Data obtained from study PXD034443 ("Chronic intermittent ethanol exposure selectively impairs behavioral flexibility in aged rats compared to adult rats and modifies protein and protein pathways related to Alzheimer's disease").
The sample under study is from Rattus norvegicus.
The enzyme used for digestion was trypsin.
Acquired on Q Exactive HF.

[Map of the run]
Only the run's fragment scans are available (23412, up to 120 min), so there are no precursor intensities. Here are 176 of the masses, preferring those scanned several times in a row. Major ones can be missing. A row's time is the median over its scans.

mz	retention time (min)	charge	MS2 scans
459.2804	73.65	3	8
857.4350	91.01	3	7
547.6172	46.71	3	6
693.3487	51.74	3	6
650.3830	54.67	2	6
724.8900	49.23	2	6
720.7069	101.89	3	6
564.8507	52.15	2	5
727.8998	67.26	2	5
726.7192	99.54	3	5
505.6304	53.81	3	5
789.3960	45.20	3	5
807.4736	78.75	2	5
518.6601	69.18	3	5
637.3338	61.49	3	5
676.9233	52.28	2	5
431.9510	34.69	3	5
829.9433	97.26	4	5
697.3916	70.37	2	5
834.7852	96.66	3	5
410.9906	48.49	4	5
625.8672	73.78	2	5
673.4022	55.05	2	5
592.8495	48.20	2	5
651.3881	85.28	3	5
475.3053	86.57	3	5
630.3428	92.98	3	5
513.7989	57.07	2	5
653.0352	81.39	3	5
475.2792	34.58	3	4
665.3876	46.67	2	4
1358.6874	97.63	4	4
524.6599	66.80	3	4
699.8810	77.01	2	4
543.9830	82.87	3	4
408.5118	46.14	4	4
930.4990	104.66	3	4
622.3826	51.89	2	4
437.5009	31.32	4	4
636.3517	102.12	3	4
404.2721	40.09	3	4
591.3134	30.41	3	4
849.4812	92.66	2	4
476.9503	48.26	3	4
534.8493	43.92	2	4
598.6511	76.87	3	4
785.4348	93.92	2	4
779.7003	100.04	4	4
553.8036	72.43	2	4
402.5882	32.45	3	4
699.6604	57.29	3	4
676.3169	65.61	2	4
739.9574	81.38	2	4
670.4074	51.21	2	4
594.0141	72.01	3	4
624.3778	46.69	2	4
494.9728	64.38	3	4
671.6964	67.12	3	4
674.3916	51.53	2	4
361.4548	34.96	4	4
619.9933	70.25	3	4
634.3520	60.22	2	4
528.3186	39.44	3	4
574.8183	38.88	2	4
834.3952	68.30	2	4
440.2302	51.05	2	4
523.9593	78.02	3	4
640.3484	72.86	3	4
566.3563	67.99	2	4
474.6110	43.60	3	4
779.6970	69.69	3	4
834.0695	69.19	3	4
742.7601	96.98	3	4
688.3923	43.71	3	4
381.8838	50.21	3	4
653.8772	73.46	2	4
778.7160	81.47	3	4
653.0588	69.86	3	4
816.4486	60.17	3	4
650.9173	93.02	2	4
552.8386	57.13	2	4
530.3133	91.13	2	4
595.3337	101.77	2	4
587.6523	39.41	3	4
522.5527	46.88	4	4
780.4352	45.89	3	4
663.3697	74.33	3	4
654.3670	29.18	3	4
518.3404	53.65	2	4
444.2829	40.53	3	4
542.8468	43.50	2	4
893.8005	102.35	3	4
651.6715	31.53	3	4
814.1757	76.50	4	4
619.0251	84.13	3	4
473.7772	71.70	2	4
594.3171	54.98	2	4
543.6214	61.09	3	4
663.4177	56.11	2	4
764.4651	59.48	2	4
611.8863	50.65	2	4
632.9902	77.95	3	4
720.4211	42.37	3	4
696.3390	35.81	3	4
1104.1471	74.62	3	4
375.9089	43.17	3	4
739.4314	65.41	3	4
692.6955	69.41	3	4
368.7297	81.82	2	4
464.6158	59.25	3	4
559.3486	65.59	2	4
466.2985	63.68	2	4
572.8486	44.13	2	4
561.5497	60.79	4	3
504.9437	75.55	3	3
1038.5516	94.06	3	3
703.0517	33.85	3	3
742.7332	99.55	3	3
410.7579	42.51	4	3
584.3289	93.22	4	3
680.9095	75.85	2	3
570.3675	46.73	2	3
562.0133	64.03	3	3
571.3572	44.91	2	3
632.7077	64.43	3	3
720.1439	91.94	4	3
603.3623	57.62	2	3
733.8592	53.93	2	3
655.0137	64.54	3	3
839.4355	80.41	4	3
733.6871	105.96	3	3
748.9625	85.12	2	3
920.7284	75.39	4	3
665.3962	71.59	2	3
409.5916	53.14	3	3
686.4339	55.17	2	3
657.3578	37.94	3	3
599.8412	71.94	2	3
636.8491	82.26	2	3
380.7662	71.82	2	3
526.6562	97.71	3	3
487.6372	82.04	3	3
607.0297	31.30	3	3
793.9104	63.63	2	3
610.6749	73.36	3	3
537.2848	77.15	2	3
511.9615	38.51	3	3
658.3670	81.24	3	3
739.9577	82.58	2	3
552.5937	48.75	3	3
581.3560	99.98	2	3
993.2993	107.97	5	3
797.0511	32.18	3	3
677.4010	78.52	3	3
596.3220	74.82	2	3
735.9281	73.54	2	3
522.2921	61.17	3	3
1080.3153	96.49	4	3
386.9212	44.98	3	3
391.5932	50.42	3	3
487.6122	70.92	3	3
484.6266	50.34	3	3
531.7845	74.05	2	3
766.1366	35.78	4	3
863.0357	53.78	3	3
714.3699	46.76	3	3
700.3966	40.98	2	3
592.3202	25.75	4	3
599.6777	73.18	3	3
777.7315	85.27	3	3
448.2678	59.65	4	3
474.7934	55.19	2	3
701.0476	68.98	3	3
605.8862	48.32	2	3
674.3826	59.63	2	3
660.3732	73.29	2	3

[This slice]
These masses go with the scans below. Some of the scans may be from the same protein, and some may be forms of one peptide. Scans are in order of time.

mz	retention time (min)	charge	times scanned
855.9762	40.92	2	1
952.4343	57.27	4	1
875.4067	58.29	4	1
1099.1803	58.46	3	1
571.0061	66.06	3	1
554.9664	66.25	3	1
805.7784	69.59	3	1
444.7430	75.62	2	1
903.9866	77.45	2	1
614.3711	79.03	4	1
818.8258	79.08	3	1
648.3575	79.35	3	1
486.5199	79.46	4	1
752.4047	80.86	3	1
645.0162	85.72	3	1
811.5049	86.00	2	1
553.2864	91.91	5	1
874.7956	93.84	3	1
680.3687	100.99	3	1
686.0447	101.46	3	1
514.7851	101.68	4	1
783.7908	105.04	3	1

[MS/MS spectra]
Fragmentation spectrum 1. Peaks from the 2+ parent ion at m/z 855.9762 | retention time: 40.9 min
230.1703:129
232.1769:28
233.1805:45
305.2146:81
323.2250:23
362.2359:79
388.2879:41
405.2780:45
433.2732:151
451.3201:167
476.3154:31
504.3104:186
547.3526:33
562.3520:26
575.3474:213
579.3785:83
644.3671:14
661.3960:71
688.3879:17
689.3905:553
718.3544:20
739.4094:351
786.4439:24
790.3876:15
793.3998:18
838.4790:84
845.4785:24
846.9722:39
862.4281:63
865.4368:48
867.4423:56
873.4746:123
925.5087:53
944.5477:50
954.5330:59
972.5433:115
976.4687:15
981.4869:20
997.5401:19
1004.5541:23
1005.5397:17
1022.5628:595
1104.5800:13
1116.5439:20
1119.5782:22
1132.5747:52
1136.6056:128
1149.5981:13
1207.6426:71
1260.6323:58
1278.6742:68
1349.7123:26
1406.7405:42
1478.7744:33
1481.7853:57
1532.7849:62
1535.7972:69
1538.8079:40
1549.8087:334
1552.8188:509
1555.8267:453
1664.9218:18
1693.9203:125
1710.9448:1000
Matched peaks: 451.3201 (y1), 579.3785 (y2), 739.4094 (y3), 838.4790 (y4), 925.5087 (y5), 1022.5628 (y6), 1136.6056 (y7), 1207.6426 (y8), 1278.6742 (y9), 1349.7123 (y10), 362.2359 (b1), 433.2732 (b2), 504.3104 (b3), 575.3474 (b4), 689.3905 (b5), 786.4439 (b6), 873.4746 (b7), 972.5433 (b8), 1132.5747 (b9), 1260.6323 (b10), 562.3520 (y2-NH3), 1004.5541 (y6-H2O), 1005.5397 (y6-NH3), 1119.5782 (y7-NH3), 954.5330 (b8-H2O), 405.2780 (a2), 476.3154 (a3), 547.3526 (a4), 661.3960 (a5), 845.4785 (a7), 944.5477 (a8), 1104.5800 (a9), 846.9722 (precursor-H2O++), 1710.9448 (precursor), 305.2146 (tag ion)
Possible sequences: {"[TMTpro]-GAAANPSVC[Carbamidomethyl]QK[TMTpro]": 0.99}

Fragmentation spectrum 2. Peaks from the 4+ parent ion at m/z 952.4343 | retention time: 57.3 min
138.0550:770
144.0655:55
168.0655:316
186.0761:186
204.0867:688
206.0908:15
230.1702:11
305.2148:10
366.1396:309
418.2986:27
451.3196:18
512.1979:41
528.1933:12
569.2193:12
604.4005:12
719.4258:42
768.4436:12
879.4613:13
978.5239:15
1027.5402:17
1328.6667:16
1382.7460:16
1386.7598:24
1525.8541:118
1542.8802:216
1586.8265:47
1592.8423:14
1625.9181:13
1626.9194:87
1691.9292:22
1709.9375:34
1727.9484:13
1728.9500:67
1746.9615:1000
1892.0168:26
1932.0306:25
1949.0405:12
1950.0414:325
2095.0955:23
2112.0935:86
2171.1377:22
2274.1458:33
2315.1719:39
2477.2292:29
Matched peaks: 451.3196 (y1), 418.2986 (b1), 604.4005 (b3), 719.4258 (b4), 879.4613 (b5), 978.5239 (b6), 138.0550 (HexNAc fragment oxonium), 144.0655 (HexNAc fragment oxonium), 168.0655 (HexNAc-2H2O oxonium), 186.0761 (HexNAc-H2O oxonium), 204.0867 (HexNAc oxonium), 366.1396 (HexHexNAc oxonium), 512.1979 (HexHexNAcFuc oxonium), 528.1933 (Hex2HexNAc oxonium), 1542.8802 (Y0), 1892.0168 (Y1+Fuc), 1949.0405 (Y2), 2095.0955 (Y2+Fuc), 305.2148 (tag ion)
Possible sequences: {"[TMTpro]-LSVDC[Carbamidomethyl]VNK[TMTpro] with an N-glycan of about 2264 Da, composition not settled": 0.90}

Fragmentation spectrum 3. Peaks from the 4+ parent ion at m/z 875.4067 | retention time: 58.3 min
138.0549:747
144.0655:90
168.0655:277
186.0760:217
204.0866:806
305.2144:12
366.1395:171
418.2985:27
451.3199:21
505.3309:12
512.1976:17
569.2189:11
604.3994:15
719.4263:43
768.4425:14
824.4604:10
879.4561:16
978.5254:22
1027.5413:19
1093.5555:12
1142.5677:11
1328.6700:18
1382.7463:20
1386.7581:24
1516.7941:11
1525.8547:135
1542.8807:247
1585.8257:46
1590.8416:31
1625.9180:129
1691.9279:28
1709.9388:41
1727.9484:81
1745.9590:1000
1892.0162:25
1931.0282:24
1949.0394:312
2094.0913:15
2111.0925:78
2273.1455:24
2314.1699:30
Matched peaks: 451.3199 (y1), 824.4604 (y4), 418.2985 (b1), 505.3309 (b2), 604.3994 (b3), 719.4263 (b4), 879.4561 (b5), 978.5254 (b6), 138.0549 (HexNAc fragment oxonium), 144.0655 (HexNAc fragment oxonium), 168.0655 (HexNAc-2H2O oxonium), 186.0760 (HexNAc-H2O oxonium), 204.0866 (HexNAc oxonium), 366.1395 (HexHexNAc oxonium), 512.1976 (HexHexNAcFuc oxonium), 1542.8807 (Y0), 1745.9590 (Y1), 1892.0162 (Y1+Fuc), 1949.0394 (Y2), 2111.0925 (Y3), 2273.1455 (Y4), 305.2144 (tag ion)
Possible sequences: {"[TMTpro]-LSVDC[Carbamidomethyl]VNK[TMTpro] carrying about 1956 Da of N-glycan of unsettled composition": 0.90}

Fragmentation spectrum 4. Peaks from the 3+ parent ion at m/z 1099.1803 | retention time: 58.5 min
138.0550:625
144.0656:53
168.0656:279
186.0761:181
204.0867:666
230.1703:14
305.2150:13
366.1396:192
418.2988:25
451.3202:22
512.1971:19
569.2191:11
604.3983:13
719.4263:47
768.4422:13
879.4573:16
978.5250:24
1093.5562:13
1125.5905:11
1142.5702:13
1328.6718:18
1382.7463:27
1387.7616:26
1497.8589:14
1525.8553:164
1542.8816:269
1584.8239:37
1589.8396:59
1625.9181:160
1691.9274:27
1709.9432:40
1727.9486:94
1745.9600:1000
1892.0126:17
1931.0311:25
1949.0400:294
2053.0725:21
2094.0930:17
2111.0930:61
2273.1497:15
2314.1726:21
Matched peaks: 451.3202 (y1), 1125.5905 (y7), 418.2988 (b1), 604.3983 (b3), 719.4263 (b4), 879.4573 (b5), 978.5250 (b6), 138.0550 (HexNAc fragment oxonium), 144.0656 (HexNAc fragment oxonium), 168.0656 (HexNAc-2H2O oxonium), 186.0761 (HexNAc-H2O oxonium), 204.0867 (HexNAc oxonium), 366.1396 (HexHexNAc oxonium), 512.1971 (HexHexNAcFuc oxonium), 1542.8816 (Y0), 1745.9600 (Y1), 1892.0126 (Y1+Fuc), 1949.0400 (Y2), 2111.0930 (Y3), 2273.1497 (Y4), 305.2150 (tag ion)
Possible sequences: {"[TMTpro]-LSVDC[Carbamidomethyl]VNK[TMTpro] plus an N-glycan near 1753 Da; its composition is open": 0.90}

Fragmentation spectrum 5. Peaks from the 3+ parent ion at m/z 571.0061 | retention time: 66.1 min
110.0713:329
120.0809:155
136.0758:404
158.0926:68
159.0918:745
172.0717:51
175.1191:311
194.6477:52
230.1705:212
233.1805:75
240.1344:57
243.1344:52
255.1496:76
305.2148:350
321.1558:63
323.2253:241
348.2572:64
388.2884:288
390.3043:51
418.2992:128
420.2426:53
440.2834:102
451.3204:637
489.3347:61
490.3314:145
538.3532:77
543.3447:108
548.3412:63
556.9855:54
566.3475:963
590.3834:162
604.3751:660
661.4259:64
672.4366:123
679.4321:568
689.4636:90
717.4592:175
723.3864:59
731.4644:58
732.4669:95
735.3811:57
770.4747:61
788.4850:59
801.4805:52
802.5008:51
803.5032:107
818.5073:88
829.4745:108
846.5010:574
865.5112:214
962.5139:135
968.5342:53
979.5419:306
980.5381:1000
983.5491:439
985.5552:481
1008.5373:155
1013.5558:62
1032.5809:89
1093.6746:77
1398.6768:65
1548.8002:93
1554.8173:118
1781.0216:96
Matched peaks: 451.3204 (y1), 566.3475 (y2), 679.4321 (y3), 865.5112 (y4), 490.3314 (b2), 604.3751 (b3), 717.4592 (b4), 846.5010 (b5), 1032.5809 (b6), 548.3412 (y2-H2O), 661.4259 (y3-H2O), 829.4745 (b5-NH3), 689.4636 (a4), 818.5073 (a5), 159.0918 (W immonium), 305.2148 (tag ion)
Possible sequences: {"K[TMTpro]GNLEWLDK[TMTpro]": 0.95}

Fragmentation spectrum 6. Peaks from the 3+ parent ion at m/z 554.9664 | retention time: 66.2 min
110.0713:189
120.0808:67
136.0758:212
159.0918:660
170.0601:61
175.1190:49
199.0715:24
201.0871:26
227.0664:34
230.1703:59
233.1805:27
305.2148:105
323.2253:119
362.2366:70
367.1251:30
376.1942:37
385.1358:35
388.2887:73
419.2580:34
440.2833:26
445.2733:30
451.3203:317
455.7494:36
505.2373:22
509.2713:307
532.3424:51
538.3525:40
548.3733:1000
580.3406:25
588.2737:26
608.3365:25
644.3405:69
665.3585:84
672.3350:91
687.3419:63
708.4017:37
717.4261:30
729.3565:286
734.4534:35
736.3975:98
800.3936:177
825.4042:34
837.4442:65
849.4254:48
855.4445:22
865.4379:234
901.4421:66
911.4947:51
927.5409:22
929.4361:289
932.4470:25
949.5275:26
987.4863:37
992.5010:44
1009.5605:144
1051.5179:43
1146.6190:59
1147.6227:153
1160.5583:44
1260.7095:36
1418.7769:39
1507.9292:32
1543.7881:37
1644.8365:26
Matched peaks: 451.3203 (y1), 548.3733 (y2), 734.4534 (y3), 362.2366 (b1), 509.2713 (b2), 672.3350 (b3), 729.3565 (b4), 800.3936 (b5), 929.4361 (b6), 717.4261 (y3-NH3), 445.2733 (b2-CH4SO), 608.3365 (b3-CH4SO), 665.3585 (b4-CH4SO), 736.3975 (b5-CH4SO), 865.4379 (b6-CH4SO), 1051.5179 (b7-CH4SO), 644.3405 (a3), 901.4421 (a6), 201.0871 (int AE), 136.0758 (Y immonium), 159.0918 (W immonium), 305.2148 (tag ion)
Possible sequences: {"[TMTpro]-GM[Oxidation]YGAEWPK[TMTpro]": 0.99}

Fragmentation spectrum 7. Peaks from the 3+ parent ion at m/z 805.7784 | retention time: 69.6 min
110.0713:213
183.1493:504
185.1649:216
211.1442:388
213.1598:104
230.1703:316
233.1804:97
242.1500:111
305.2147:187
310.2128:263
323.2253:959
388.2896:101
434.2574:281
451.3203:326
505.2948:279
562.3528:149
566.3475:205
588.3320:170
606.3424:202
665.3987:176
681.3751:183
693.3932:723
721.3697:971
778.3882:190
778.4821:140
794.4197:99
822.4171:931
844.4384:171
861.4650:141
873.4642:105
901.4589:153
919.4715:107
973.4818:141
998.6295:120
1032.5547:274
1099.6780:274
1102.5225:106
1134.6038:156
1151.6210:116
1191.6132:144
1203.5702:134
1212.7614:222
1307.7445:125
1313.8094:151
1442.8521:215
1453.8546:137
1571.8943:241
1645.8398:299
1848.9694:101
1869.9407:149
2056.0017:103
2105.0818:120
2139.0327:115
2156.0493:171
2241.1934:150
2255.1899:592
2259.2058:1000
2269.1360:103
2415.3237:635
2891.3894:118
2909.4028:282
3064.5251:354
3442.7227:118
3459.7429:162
Matched peaks: 451.3203 (y1), 566.3475 (y2), 681.3751 (y3), 844.4384 (y4), 973.4818 (y5), 1102.5225 (y6), 1203.5702 (y7), 998.6295 (b4), 1099.6780 (b5), 1212.7614 (b6), 1313.8094 (b7), 1442.8521 (b8), 1571.8943 (b9), 2415.3237 (precursor), 305.2147 (tag ion)
Possible sequences: {"[TMTpro]-K[TMTpro]GGFTLTEEYDDK[TMTpro]": 0.99}

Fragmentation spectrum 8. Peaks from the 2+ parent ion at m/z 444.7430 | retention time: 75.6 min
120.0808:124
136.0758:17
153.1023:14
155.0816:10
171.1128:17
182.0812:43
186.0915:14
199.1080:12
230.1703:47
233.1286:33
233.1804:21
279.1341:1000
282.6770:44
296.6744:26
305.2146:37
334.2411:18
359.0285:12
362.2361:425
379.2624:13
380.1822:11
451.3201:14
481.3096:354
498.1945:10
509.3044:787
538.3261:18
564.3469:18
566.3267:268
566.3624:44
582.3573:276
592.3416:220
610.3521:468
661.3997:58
Matched peaks: no assignments
Possible sequences: no peptide assigned

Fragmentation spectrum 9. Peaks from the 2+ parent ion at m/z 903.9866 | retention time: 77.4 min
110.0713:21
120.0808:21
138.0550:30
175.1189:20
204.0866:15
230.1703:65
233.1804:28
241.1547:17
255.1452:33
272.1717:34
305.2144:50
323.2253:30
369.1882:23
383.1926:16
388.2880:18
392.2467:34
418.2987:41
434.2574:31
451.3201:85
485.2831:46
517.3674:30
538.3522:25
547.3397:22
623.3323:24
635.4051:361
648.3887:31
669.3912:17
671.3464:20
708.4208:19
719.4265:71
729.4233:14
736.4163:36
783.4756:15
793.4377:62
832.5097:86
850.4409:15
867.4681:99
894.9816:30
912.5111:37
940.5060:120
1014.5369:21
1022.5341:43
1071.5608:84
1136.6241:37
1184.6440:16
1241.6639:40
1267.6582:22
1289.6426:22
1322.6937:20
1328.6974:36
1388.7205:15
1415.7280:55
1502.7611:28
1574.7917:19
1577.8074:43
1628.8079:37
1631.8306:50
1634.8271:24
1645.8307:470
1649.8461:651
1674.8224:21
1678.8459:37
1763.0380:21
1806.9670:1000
Matched peaks: 175.1189 (y1), 272.1717 (y2), 485.2831 (y4), 671.3464 (y6), 867.4681 (y8), 1014.5369 (y9), 1071.5608 (y10), 1184.6440 (y11), 1241.6639 (y12), 1328.6974 (y13), 1415.7280 (y14), 392.2467 (b1), 623.3323 (b4), 736.4163 (b5), 793.4377 (b6), 940.5060 (b7), 1136.6241 (b9), 1322.6937 (b11), 255.1452 (y2-NH3), 369.1882 (y3-NH3), 850.4409 (y8-NH3), 708.4208 (a5), 912.5111 (a7), 894.9816 (precursor-H2O++), 1806.9670 (precursor), 383.1926 (int PVGE), 120.0808 (F immonium), 305.2144 (tag ion)
Possible sequences: {"[TMTpro]-SSSGLGFPVGEVNPR": 0.99}

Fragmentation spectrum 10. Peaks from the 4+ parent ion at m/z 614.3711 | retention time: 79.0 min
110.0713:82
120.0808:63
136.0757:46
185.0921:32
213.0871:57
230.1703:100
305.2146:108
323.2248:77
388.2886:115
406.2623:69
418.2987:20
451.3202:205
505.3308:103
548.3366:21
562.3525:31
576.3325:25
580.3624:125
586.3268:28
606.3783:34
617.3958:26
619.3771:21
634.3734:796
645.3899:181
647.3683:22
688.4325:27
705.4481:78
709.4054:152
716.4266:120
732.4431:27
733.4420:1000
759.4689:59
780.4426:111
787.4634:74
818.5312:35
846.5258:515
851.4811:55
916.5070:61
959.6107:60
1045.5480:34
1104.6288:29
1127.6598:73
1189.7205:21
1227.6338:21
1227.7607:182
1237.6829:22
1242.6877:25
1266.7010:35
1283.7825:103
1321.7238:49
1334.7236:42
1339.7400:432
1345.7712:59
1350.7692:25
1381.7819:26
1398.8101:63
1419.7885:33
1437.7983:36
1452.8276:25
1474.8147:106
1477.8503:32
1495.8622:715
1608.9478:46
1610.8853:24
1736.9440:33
Matched peaks: 451.3202 (y1), 580.3624 (y2), 709.4054 (y3), 780.4426 (y4), 851.4811 (y5), 1283.7825 (y6), 1398.8101 (y7), 1495.8622 (y8), 1608.9478 (y9), 406.2623 (b1), 505.3308 (b2), 634.3734 (b3), 733.4420 (b4), 846.5258 (b5), 959.6107 (b6), 562.3525 (y2-H2O), 1381.7819 (y7-NH3), 1477.8503 (y8-H2O), 606.3783 (a3), 705.4481 (a4), 818.5312 (a5), 185.0921 (int PD-CO), 213.0871 (int PD), 548.3366 (int DK[TMTpro]), 619.3771 (int DK[TMTpro]A), 645.3899 (int PDK[TMTpro]), 716.4266 (int PDK[TMTpro]A), 787.4634 (int PDK[TMTpro]AA), 916.5070 (int PDK[TMTpro]AAE), 305.2146 (tag ion)
Possible sequences: {"[TMTpro]-TVEVLLPDK[TMTpro]AAEEK[TMTpro]": 0.99}

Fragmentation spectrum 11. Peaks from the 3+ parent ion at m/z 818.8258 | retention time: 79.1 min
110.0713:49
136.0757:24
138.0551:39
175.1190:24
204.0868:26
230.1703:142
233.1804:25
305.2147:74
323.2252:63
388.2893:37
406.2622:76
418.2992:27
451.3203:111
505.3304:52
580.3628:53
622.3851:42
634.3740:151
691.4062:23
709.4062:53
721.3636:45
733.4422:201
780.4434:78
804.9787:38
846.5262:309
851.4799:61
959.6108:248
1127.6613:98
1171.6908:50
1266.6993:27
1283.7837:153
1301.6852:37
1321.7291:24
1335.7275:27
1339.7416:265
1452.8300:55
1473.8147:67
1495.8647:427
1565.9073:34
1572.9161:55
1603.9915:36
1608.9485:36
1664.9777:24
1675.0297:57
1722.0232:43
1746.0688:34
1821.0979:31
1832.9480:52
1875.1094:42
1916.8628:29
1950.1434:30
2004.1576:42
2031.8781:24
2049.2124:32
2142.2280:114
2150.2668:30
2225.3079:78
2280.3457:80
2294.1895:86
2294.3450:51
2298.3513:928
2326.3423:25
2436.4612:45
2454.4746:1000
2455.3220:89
Same neutral mass as scan 10, in a different charge state and at about the same time. Recurring here: that scan's y1, y2, y3, y4, y5, y6, y8 and y9.
Matched peaks: 451.3203 (y1), 580.3628 (y2), 709.4062 (y3), 780.4434 (y4), 851.4799 (y5), 1283.7837 (y6), 1495.8647 (y8), 1608.9485 (y9), 804.9787 (y9++), 1722.0232 (y10), 1821.0979 (y11), 1950.1434 (y12), 2049.2124 (y13), 406.2622 (b1), 505.3304 (b2), 634.3740 (b3), 733.4422 (b4), 846.5262 (b5), 959.6108 (b6), 1171.6908 (b8), 1603.9915 (b9), 1675.0297 (b10), 1746.0688 (b11), 1875.1094 (b12), 2004.1576 (b13), 2454.4746 (precursor), 305.2147 (tag ion)
Possible sequences: {"[TMTpro]-TVEVLLPDK[TMTpro]AAEEK[TMTpro]": 0.99}

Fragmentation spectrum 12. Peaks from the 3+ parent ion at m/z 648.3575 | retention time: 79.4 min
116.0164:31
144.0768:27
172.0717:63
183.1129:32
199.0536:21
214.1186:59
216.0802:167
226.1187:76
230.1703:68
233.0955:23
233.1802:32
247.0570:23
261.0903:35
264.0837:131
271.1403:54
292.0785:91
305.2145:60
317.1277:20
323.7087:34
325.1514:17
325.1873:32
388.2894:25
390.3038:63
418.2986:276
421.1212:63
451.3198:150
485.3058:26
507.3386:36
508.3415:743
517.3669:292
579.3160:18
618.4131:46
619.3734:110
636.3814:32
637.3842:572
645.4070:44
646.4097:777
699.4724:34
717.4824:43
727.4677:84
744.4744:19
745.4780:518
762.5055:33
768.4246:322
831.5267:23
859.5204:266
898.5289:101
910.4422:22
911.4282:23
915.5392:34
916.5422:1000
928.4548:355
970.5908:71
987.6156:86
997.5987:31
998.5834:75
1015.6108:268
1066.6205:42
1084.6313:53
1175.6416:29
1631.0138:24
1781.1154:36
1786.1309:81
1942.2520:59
Matched peaks: 451.3198 (y1), 508.3415 (y2), 637.3842 (y3), 768.4246 (y4), 928.4548 (y5), 418.2986 (b1), 517.3669 (b2), 646.4097 (b3), 745.4780 (b4), 859.5204 (b5), 916.5422 (b6), 1015.6108 (b7), 1175.6416 (b8), 619.3734 (y3-H2O), 910.4422 (y5-H2O), 911.4282 (y5-NH3), 727.4677 (b4-H2O), 898.5289 (b6-H2O), 997.5987 (b7-H2O), 998.5834 (b7-NH3), 390.3038 (a1), 618.4131 (a3), 717.4824 (a4), 831.5267 (a5), 987.6156 (a7), 144.0768 (int NG-CO), 172.0717 (int NG), 214.1186 (int VN), 233.0955 (int ME-CO), 261.0903 (int ME), 264.0837 (int C[Carbamidomethyl]M-CO), 271.1403 (int VNG), 292.0785 (int C[Carbamidomethyl]M), 317.1277 (int GVC[Carbamidomethyl]), 421.1212 (int C[Carbamidomethyl]ME), 305.2145 (tag ion)
Possible sequences: {"[TMTpro]-IVEVNGVC[Carbamidomethyl]MEGK[TMTpro]": 0.99}

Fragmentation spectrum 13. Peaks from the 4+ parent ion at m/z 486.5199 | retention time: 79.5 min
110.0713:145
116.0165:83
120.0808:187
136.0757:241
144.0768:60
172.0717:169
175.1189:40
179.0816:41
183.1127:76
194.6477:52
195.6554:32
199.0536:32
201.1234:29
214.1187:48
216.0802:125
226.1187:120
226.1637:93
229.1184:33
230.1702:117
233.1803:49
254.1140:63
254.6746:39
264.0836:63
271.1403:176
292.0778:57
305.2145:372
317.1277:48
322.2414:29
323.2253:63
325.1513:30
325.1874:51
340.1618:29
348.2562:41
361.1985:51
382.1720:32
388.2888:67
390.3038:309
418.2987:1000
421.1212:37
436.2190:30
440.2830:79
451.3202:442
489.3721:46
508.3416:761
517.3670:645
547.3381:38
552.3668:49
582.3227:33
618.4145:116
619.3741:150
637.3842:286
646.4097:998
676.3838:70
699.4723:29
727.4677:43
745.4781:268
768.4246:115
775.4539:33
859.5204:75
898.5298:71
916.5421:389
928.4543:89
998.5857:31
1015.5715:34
The same neutral mass as scan 12, in a different charge state and at about the same time. Recurring here: that scan's b4, b5, b6, y1, y2, y3, y4 and y5.
Matched peaks: 451.3202 (y1), 226.1637 (y1++), 508.3416 (y2), 254.6746 (y2++), 637.3842 (y3), 768.4246 (y4), 928.4543 (y5), 418.2987 (b1), 517.3670 (b2), 646.4097 (b3), 745.4781 (b4), 859.5204 (b5), 916.5421 (b6), 619.3741 (y3-H2O), 727.4677 (b4-H2O), 898.5298 (b6-H2O), 998.5857 (b7-NH3), 390.3038 (a1), 489.3721 (a2), 618.4145 (a3), 144.0768 (int NG-CO), 172.0717 (int NG), 201.1234 (int VE-CO), 214.1187 (int VN), 229.1184 (int VE), 264.0836 (int C[Carbamidomethyl]M-CO), 271.1403 (int VNG), 292.0778 (int C[Carbamidomethyl]M), 317.1277 (int GVC[Carbamidomethyl]), 421.1212 (int C[Carbamidomethyl]ME), 305.2145 (tag ion)
Possible sequences: {"[TMTpro]-IVEVNGVC[Carbamidomethyl]MEGK[TMTpro]": 0.99}

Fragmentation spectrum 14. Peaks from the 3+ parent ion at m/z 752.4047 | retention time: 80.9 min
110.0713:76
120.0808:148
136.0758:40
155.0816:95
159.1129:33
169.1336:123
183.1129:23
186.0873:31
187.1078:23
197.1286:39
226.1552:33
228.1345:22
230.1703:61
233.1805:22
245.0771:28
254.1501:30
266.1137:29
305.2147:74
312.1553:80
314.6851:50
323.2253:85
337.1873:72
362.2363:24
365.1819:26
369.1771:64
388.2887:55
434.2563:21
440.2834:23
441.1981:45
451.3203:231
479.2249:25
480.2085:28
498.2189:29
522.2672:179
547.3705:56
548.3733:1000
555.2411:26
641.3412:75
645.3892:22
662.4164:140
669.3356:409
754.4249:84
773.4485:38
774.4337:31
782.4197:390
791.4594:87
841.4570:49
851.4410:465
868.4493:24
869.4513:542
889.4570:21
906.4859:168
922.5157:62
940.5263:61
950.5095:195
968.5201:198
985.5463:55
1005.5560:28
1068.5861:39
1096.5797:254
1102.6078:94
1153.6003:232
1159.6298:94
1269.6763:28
Matched peaks: 451.3203 (y1), 548.3733 (y2), 662.4164 (y3), 791.4594 (y4), 906.4859 (y5), 1005.5560 (y6), 1102.6078 (y7), 1159.6298 (y8), 362.2363 (b1), 522.2672 (b2), 669.3356 (b3), 782.4197 (b4), 869.4513 (b5), 968.5201 (b6), 1096.5797 (b7), 1153.6003 (b8), 645.3892 (y3-NH3), 773.4485 (y4-H2O), 774.4337 (y4-NH3), 889.4570 (y5-NH3), 1269.6763 (y9-H2O), 851.4410 (b5-H2O), 950.5095 (b6-H2O), 641.3412 (a3), 754.4249 (a4), 841.4570 (a5), 940.5263 (a6), 1068.5861 (a7), 155.0816 (int GP), 159.1129 (int SV-CO), 169.1336 (int PV-CO), 186.0873 (int QG), 187.1078 (int SV), 197.1286 (int PV), 228.1345 (int VQ), 245.0771 (int DE), 254.1501 (int GPV), 312.1553 (int PVD), 369.1771 (int GPVD), 441.1981 (int PVDE), 555.2411 (int PVDEN), 120.0808 (F immonium), 305.2147 (tag ion)
Possible sequences: {"[TMTpro]-GC[Carbamidomethyl]FLSVQGPVDENPK[TMTpro]": 0.99}

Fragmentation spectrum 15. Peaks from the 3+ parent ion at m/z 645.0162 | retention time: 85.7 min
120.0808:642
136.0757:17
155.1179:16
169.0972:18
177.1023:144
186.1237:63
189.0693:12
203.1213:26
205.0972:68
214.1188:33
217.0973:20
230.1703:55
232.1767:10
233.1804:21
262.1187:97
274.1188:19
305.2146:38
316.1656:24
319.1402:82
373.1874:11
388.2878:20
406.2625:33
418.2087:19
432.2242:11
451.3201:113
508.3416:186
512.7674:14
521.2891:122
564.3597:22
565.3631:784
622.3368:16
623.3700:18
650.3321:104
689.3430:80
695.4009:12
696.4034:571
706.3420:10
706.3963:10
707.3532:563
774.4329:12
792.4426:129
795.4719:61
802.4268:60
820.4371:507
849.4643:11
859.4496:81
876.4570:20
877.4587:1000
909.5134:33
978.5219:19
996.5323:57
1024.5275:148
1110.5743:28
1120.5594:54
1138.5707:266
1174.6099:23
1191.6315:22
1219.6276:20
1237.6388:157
Matched peaks: 451.3201 (y1), 508.3416 (y2), 565.3631 (y3), 696.4034 (y4), 795.4719 (y5), 909.5134 (y6), 406.2625 (b1), 521.2891 (b2), 650.3321 (b3), 707.3532 (b4), 820.4371 (b5), 877.4587 (b6), 1024.5275 (b7), 1138.5707 (b8), 1237.6388 (b9), 689.3430 (b4-H2O), 802.4268 (b5-H2O), 859.4496 (b6-H2O), 1120.5594 (b8-H2O), 1219.6276 (b9-H2O), 622.3368 (a3), 792.4426 (a5), 849.4643 (a6), 996.5323 (a7), 1110.5743 (a8), 177.1023 (int GF-CO), 186.1237 (int NV-CO), 189.0693 (int MG), 205.0972 (int GF), 214.1188 (int NV), 262.1187 (int FN), 319.1402 (int GFN), 418.2087 (int GFNV), 432.2242 (int LGFN), 120.0808 (F immonium), 305.2146 (tag ion)
Possible sequences: {"[TMTpro]-TDEGLGFNVMGGK[TMTpro]": 0.99}

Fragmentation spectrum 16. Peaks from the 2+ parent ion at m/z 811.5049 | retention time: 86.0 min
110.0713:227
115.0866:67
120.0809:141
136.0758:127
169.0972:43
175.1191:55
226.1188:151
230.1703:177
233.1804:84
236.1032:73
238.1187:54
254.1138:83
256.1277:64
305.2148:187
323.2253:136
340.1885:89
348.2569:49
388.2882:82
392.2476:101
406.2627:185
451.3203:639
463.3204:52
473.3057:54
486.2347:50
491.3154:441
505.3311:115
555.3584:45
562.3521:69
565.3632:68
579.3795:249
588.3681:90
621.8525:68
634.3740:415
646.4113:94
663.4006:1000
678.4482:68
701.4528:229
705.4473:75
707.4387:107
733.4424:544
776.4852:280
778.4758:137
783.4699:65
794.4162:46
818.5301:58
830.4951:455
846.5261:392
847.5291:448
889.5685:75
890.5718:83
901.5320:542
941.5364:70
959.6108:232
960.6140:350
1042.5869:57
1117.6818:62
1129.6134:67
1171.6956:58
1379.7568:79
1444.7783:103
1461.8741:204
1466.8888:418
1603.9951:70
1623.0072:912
Compared with scan 10, the neutral mass is about 832.46 Da lighter. Recurring here: that scan's b1, b2, b3, b4, b5, b6 and y1. Shifted by that mass: that scan's y8 to 663.4006 (y3 here), y9 to 776.4852 (y4 here).
Matched peaks: 451.3203 (y1), 663.4006 (y3), 776.4852 (y4), 889.5685 (y5), 1117.6818 (y7), 406.2627 (b1), 505.3311 (b2), 634.3740 (b3), 733.4424 (b4), 846.5261 (b5), 959.6108 (b6), 1171.6956 (b8), 705.4473 (a4), 818.5301 (a5), 305.2148 (tag ion), 890.5718 (y5 iso1)
Possible sequences: {"[TMTpro]-TVEVLLPDK[TMTpro]": 0.99}

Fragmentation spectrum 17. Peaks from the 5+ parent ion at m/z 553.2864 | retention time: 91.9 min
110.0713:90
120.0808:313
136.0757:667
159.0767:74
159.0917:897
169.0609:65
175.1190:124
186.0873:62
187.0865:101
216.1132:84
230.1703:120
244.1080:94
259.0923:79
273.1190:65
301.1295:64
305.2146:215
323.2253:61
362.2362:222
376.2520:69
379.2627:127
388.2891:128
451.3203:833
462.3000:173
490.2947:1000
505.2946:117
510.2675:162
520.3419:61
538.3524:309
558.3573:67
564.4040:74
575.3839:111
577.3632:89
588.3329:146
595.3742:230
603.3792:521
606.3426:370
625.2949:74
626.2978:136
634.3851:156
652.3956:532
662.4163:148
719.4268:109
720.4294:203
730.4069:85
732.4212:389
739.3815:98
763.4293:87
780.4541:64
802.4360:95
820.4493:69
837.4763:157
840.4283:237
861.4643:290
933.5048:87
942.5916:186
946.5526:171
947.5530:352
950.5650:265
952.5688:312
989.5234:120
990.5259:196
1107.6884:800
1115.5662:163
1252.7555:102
Matched peaks: 451.3203 (y1), 538.3524 (y2), 595.3742 (y3), 652.3956 (y4), 780.4541 (y5), 837.4763 (y6), 362.2362 (b1), 490.2947 (b2), 603.3792 (b3), 732.4212 (b4), 861.4643 (b5), 989.5234 (b7), 520.3419 (y2-H2O), 577.3632 (y3-H2O), 634.3851 (y4-H2O), 763.4293 (y5-NH3), 820.4493 (y6-NH3), 462.3000 (a2), 575.3839 (a3), 159.0767 (int TG), 186.0873 (int GQ), 216.1132 (int GW-CO), 244.1080 (int GW), 259.0923 (int EE), 301.1295 (int GGW), 136.0757 (Y immonium), 159.0917 (W immonium), 305.2146 (tag ion)
Possible sequences: {"[TMTpro]-GQIEEAGWSYVGGWTGQGGSK[TMTpro]": 0.99}
Likely co-fragmented peptide: [TMTpro]-AETLVTLDFTSR [z=3] - 175.1190 (y1), 505.2946 (b2), 510.2675 (y4), 606.3426 (b3), 625.2949 (y5), 719.4268 (b4)

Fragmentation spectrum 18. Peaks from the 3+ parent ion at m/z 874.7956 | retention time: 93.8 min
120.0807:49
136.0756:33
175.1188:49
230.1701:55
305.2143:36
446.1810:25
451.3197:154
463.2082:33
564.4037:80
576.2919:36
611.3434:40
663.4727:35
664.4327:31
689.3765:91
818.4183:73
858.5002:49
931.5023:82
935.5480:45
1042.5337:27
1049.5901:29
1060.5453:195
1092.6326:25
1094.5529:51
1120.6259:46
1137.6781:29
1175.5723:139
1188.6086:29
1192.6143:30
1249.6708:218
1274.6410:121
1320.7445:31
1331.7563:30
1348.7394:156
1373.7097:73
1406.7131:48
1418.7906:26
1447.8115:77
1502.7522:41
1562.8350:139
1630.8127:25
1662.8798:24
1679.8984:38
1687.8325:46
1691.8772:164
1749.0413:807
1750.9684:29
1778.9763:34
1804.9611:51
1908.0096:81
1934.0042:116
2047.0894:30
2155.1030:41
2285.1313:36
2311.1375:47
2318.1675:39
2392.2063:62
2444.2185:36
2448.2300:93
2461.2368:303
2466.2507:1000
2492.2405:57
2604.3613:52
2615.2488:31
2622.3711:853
Matched peaks: no assignments
Possible sequences: no confident match

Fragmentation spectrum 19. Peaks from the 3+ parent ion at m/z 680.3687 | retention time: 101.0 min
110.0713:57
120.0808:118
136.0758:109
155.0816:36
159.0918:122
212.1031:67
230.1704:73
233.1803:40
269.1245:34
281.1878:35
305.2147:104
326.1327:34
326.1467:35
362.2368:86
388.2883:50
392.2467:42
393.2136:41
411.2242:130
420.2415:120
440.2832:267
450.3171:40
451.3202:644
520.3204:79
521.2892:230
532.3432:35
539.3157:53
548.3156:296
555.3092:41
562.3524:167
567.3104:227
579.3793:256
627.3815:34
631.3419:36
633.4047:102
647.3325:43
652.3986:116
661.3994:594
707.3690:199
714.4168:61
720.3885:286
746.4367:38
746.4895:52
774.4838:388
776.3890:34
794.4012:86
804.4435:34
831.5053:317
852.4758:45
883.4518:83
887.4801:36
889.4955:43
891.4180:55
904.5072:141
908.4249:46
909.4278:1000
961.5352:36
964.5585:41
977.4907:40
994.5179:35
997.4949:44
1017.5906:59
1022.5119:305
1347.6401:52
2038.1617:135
Matched peaks: 451.3202 (y1), 579.3793 (y2), 904.5072 (y5), 1017.5906 (y6), 392.2467 (b1), 521.2892 (b2), 707.3690 (b3), 794.4012 (b4), 909.4278 (b5), 1022.5119 (b6), 1347.6401 (b9), 562.3524 (y2-NH3), 887.4801 (y5-NH3), 776.3890 (b4-H2O), 891.4180 (b5-H2O), 994.5179 (a6), 326.1327 (int LN[Ammonia-loss]D), 159.0918 (W immonium), 305.2147 (tag ion)
Possible sequences: {"[TMTpro]-SEWSDLLN[Ammonia-loss]DLQK[TMTpro]": 0.75, "something else": 0.25}

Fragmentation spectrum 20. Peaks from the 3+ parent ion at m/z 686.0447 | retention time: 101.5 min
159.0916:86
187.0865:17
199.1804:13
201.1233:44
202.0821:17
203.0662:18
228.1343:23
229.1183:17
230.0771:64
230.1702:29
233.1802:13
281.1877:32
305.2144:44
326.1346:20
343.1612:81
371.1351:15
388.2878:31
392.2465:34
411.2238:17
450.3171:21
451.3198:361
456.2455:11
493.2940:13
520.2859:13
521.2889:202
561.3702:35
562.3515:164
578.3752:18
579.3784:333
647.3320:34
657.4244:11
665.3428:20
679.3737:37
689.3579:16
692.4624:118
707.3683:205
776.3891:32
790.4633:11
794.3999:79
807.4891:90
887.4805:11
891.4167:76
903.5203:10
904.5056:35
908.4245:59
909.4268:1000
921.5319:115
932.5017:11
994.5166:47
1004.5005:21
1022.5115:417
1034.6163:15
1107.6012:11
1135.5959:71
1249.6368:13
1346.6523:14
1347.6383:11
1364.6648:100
Matched peaks: 451.3198 (y1), 579.3784 (y2), 692.4624 (y3), 807.4891 (y4), 921.5319 (y5), 1034.6163 (y6), 392.2465 (b1), 521.2889 (b2), 707.3683 (b3), 794.3999 (b4), 909.4268 (b5), 1022.5115 (b6), 1135.5959 (b7), 1249.6368 (b8), 1364.6648 (b9), 561.3702 (y2-H2O), 562.3515 (y2-NH3), 790.4633 (y4-NH3), 903.5203 (y5-H2O), 904.5056 (y5-NH3), 689.3579 (b3-H2O), 776.3891 (b4-H2O), 891.4167 (b5-H2O), 1004.5005 (b6-H2O), 1346.6523 (b9-H2O), 1347.6383 (b9-NH3), 493.2940 (a2), 679.3737 (a3), 994.5166 (a6), 1107.6012 (a7), 201.1233 (int DL-CO), 202.0821 (int ND-CO), 203.0662 (int SD), 228.1343 (int LN), 229.1183 (int DL), 230.0771 (int ND), 343.1612 (int LND), 456.2455 (int DLLN), 159.0916 (W immonium), 305.2144 (tag ion)
Possible sequences: {"[TMTpro]-SEWSDLLNDLQK[TMTpro]": 0.99}

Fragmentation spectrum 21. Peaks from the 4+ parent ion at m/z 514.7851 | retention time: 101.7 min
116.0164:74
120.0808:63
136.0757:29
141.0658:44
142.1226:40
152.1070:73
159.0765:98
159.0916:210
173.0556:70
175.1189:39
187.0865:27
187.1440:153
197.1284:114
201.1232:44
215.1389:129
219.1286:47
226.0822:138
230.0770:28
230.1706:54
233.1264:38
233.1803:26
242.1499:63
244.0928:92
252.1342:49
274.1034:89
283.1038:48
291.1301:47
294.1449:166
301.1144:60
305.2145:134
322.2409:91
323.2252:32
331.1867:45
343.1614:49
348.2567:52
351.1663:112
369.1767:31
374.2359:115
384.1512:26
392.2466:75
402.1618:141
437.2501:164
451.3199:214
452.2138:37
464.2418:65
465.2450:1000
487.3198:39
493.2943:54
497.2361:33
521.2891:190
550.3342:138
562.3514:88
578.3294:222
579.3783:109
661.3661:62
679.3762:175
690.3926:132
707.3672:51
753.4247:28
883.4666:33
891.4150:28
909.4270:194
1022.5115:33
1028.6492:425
The same neutral mass as scan 20, in a different charge state and at about the same time. The peaks in common include that scan's b1, b2, b3, b5, b6, y1 and y2.
Matched peaks: 451.3199 (y1), 579.3783 (y2), 392.2466 (b1), 521.2891 (b2), 707.3672 (b3), 909.4270 (b5), 1022.5115 (b6), 562.3514 (y2-NH3), 891.4150 (b5-H2O), 493.2943 (a2), 679.3762 (a3), 343.1614 (int LND), 159.0916 (W immonium), 305.2145 (tag ion)
Possible sequences: {"[TMTpro]-SEWSDLLNDLQK[TMTpro]": 0.99}

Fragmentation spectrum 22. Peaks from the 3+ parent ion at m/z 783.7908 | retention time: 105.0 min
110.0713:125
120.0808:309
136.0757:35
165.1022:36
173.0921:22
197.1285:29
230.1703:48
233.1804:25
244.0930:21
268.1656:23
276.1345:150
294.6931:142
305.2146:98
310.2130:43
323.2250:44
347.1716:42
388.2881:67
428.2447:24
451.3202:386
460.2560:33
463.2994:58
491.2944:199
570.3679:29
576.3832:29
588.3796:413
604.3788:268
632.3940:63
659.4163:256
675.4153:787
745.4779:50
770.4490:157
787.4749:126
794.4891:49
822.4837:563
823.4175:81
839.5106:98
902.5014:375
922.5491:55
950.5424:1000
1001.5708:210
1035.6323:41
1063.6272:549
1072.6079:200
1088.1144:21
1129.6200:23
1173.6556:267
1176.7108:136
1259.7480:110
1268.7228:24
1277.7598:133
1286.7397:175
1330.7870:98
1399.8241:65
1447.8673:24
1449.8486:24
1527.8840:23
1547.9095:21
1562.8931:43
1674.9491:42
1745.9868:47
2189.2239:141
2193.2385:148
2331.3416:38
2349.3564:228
Matched peaks: 451.3202 (y1), 588.3796 (y2), 294.6931 (y2++), 659.4163 (y3), 787.4749 (y4), 902.5014 (y5), 1001.5708 (y6), 1072.6079 (y7), 1173.6556 (y8), 1286.7397 (y9), 1399.8241 (y10), 1527.8840 (y11), 1674.9491 (y12), 1745.9868 (y13), 491.2944 (b1), 604.3788 (b2), 675.4153 (b3), 822.4837 (b4), 950.5424 (b5), 1063.6272 (b6), 1176.7108 (b7), 1277.7598 (b8), 1447.8673 (b10), 1562.8931 (b11), 570.3679 (y2-H2O), 770.4490 (y4-NH3), 1268.7228 (y9-H2O), 1259.7480 (b8-H2O), 1330.7870 (b9-H2O), 463.2994 (a1), 576.3832 (a2), 794.4891 (a4), 922.5491 (a5), 1035.6323 (a6), 2349.3564 (precursor), 173.0921 (int TA), 244.0930 (int DQ), 276.1345 (int FQ), 347.1716 (int AFQ), 460.2560 (int IAFQ), 110.0713 (H immonium), 120.0808 (F immonium), 305.2146 (tag ion)
Possible sequences: {"[TMTpro]-WIAFQILTAVDQAHK[TMTpro]": 0.99}

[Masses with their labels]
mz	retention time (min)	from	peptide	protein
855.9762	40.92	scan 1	[TMTpro]-GAAANPSVC[Carbamidomethyl]QK[TMTpro]	Ddn
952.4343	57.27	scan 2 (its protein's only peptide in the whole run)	[TMTpro]-LSVDC[Carbamidomethyl]VNK[TMTpro], glycosylated (about 2264 Da of glycan, composition uncertain)	Synpr (rests on one peptide)
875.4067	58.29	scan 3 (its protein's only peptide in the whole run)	[TMTpro]-LSVDC[Carbamidomethyl]VNK[TMTpro], glycosylated (about 1956 Da of glycan, composition uncertain)	Synpr (rests on one peptide)
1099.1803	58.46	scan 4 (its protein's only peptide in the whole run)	[TMTpro]-LSVDC[Carbamidomethyl]VNK[TMTpro] with an N-glycan of about 1753 Da, composition not settled	Synpr (rests on one peptide)
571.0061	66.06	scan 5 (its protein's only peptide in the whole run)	K[TMTpro]GNLEWLDK[TMTpro]	Vps25 (rests on one peptide)
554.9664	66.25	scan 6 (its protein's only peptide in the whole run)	[TMTpro]-GM[Oxidation]YGAEWPK[TMTpro]	GLTP (rests on one peptide)
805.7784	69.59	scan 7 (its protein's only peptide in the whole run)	[TMTpro]-K[TMTpro]GGFTLTEEYDDK[TMTpro]	Na-Ca exchanger isoform NACA4 (Q78E95) (rests on one peptide)
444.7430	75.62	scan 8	not assigned	-
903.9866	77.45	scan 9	[TMTpro]-SSSGLGFPVGEVNPR	Ddn
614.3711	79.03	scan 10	[TMTpro]-TVEVLLPDK[TMTpro]AAEEK[TMTpro]	Sec14l2
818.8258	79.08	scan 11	[TMTpro]-TVEVLLPDK[TMTpro]AAEEK[TMTpro]	Sec14l2
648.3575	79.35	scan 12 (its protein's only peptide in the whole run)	[TMTpro]-IVEVNGVC[Carbamidomethyl]MEGK[TMTpro]	Nherf1 (rests on one peptide)
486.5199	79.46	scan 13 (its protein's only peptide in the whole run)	[TMTpro]-IVEVNGVC[Carbamidomethyl]MEGK[TMTpro]	Nherf1 (rests on one peptide)
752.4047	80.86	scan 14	[TMTpro]-GC[Carbamidomethyl]FLSVQGPVDENPK[TMTpro]	Scaper
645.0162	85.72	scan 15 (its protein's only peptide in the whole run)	[TMTpro]-TDEGLGFNVMGGK[TMTpro]	Lin7a (rests on one peptide)
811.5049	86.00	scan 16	[TMTpro]-TVEVLLPDK[TMTpro]	Sec14l2
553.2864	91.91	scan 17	[TMTpro]-GQIEEAGWSYVGGWTGQGGSK[TMTpro]	Pfkm
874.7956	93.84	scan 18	not assigned	-
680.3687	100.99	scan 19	[TMTpro]-SEWSDLLN[Ammonia-loss]DLQK[TMTpro] (uncertain)	Pfkm, if the peptide is right
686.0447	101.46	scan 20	[TMTpro]-SEWSDLLNDLQK[TMTpro]	Pfkm
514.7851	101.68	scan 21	[TMTpro]-SEWSDLLNDLQK[TMTpro]	Pfkm
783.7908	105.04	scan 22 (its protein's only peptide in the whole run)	[TMTpro]-WIAFQILTAVDQAHK[TMTpro]	Pik3r4 (rests on one peptide)

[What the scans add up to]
- Scans 1 and 9: 2 peptides of Dendrin (Ddn, P50617). These scans cover residues 501-511 and 544-558 of its 707 residues.
- Scans 10, 11 and 16: 2 peptides of SEC14-like protein 2 (Sec14l2, Q99MS0). These scans cover residues 380-393 of its 403 residues.
- Scans 17, 20 and 21: 2 peptides of ATP-dependent 6-phosphofructokinase, muscle type (Pfkm, P47858). These scans cover residues 130-141 and 446-466 of its 780 residues. Scan 19 may belong here too.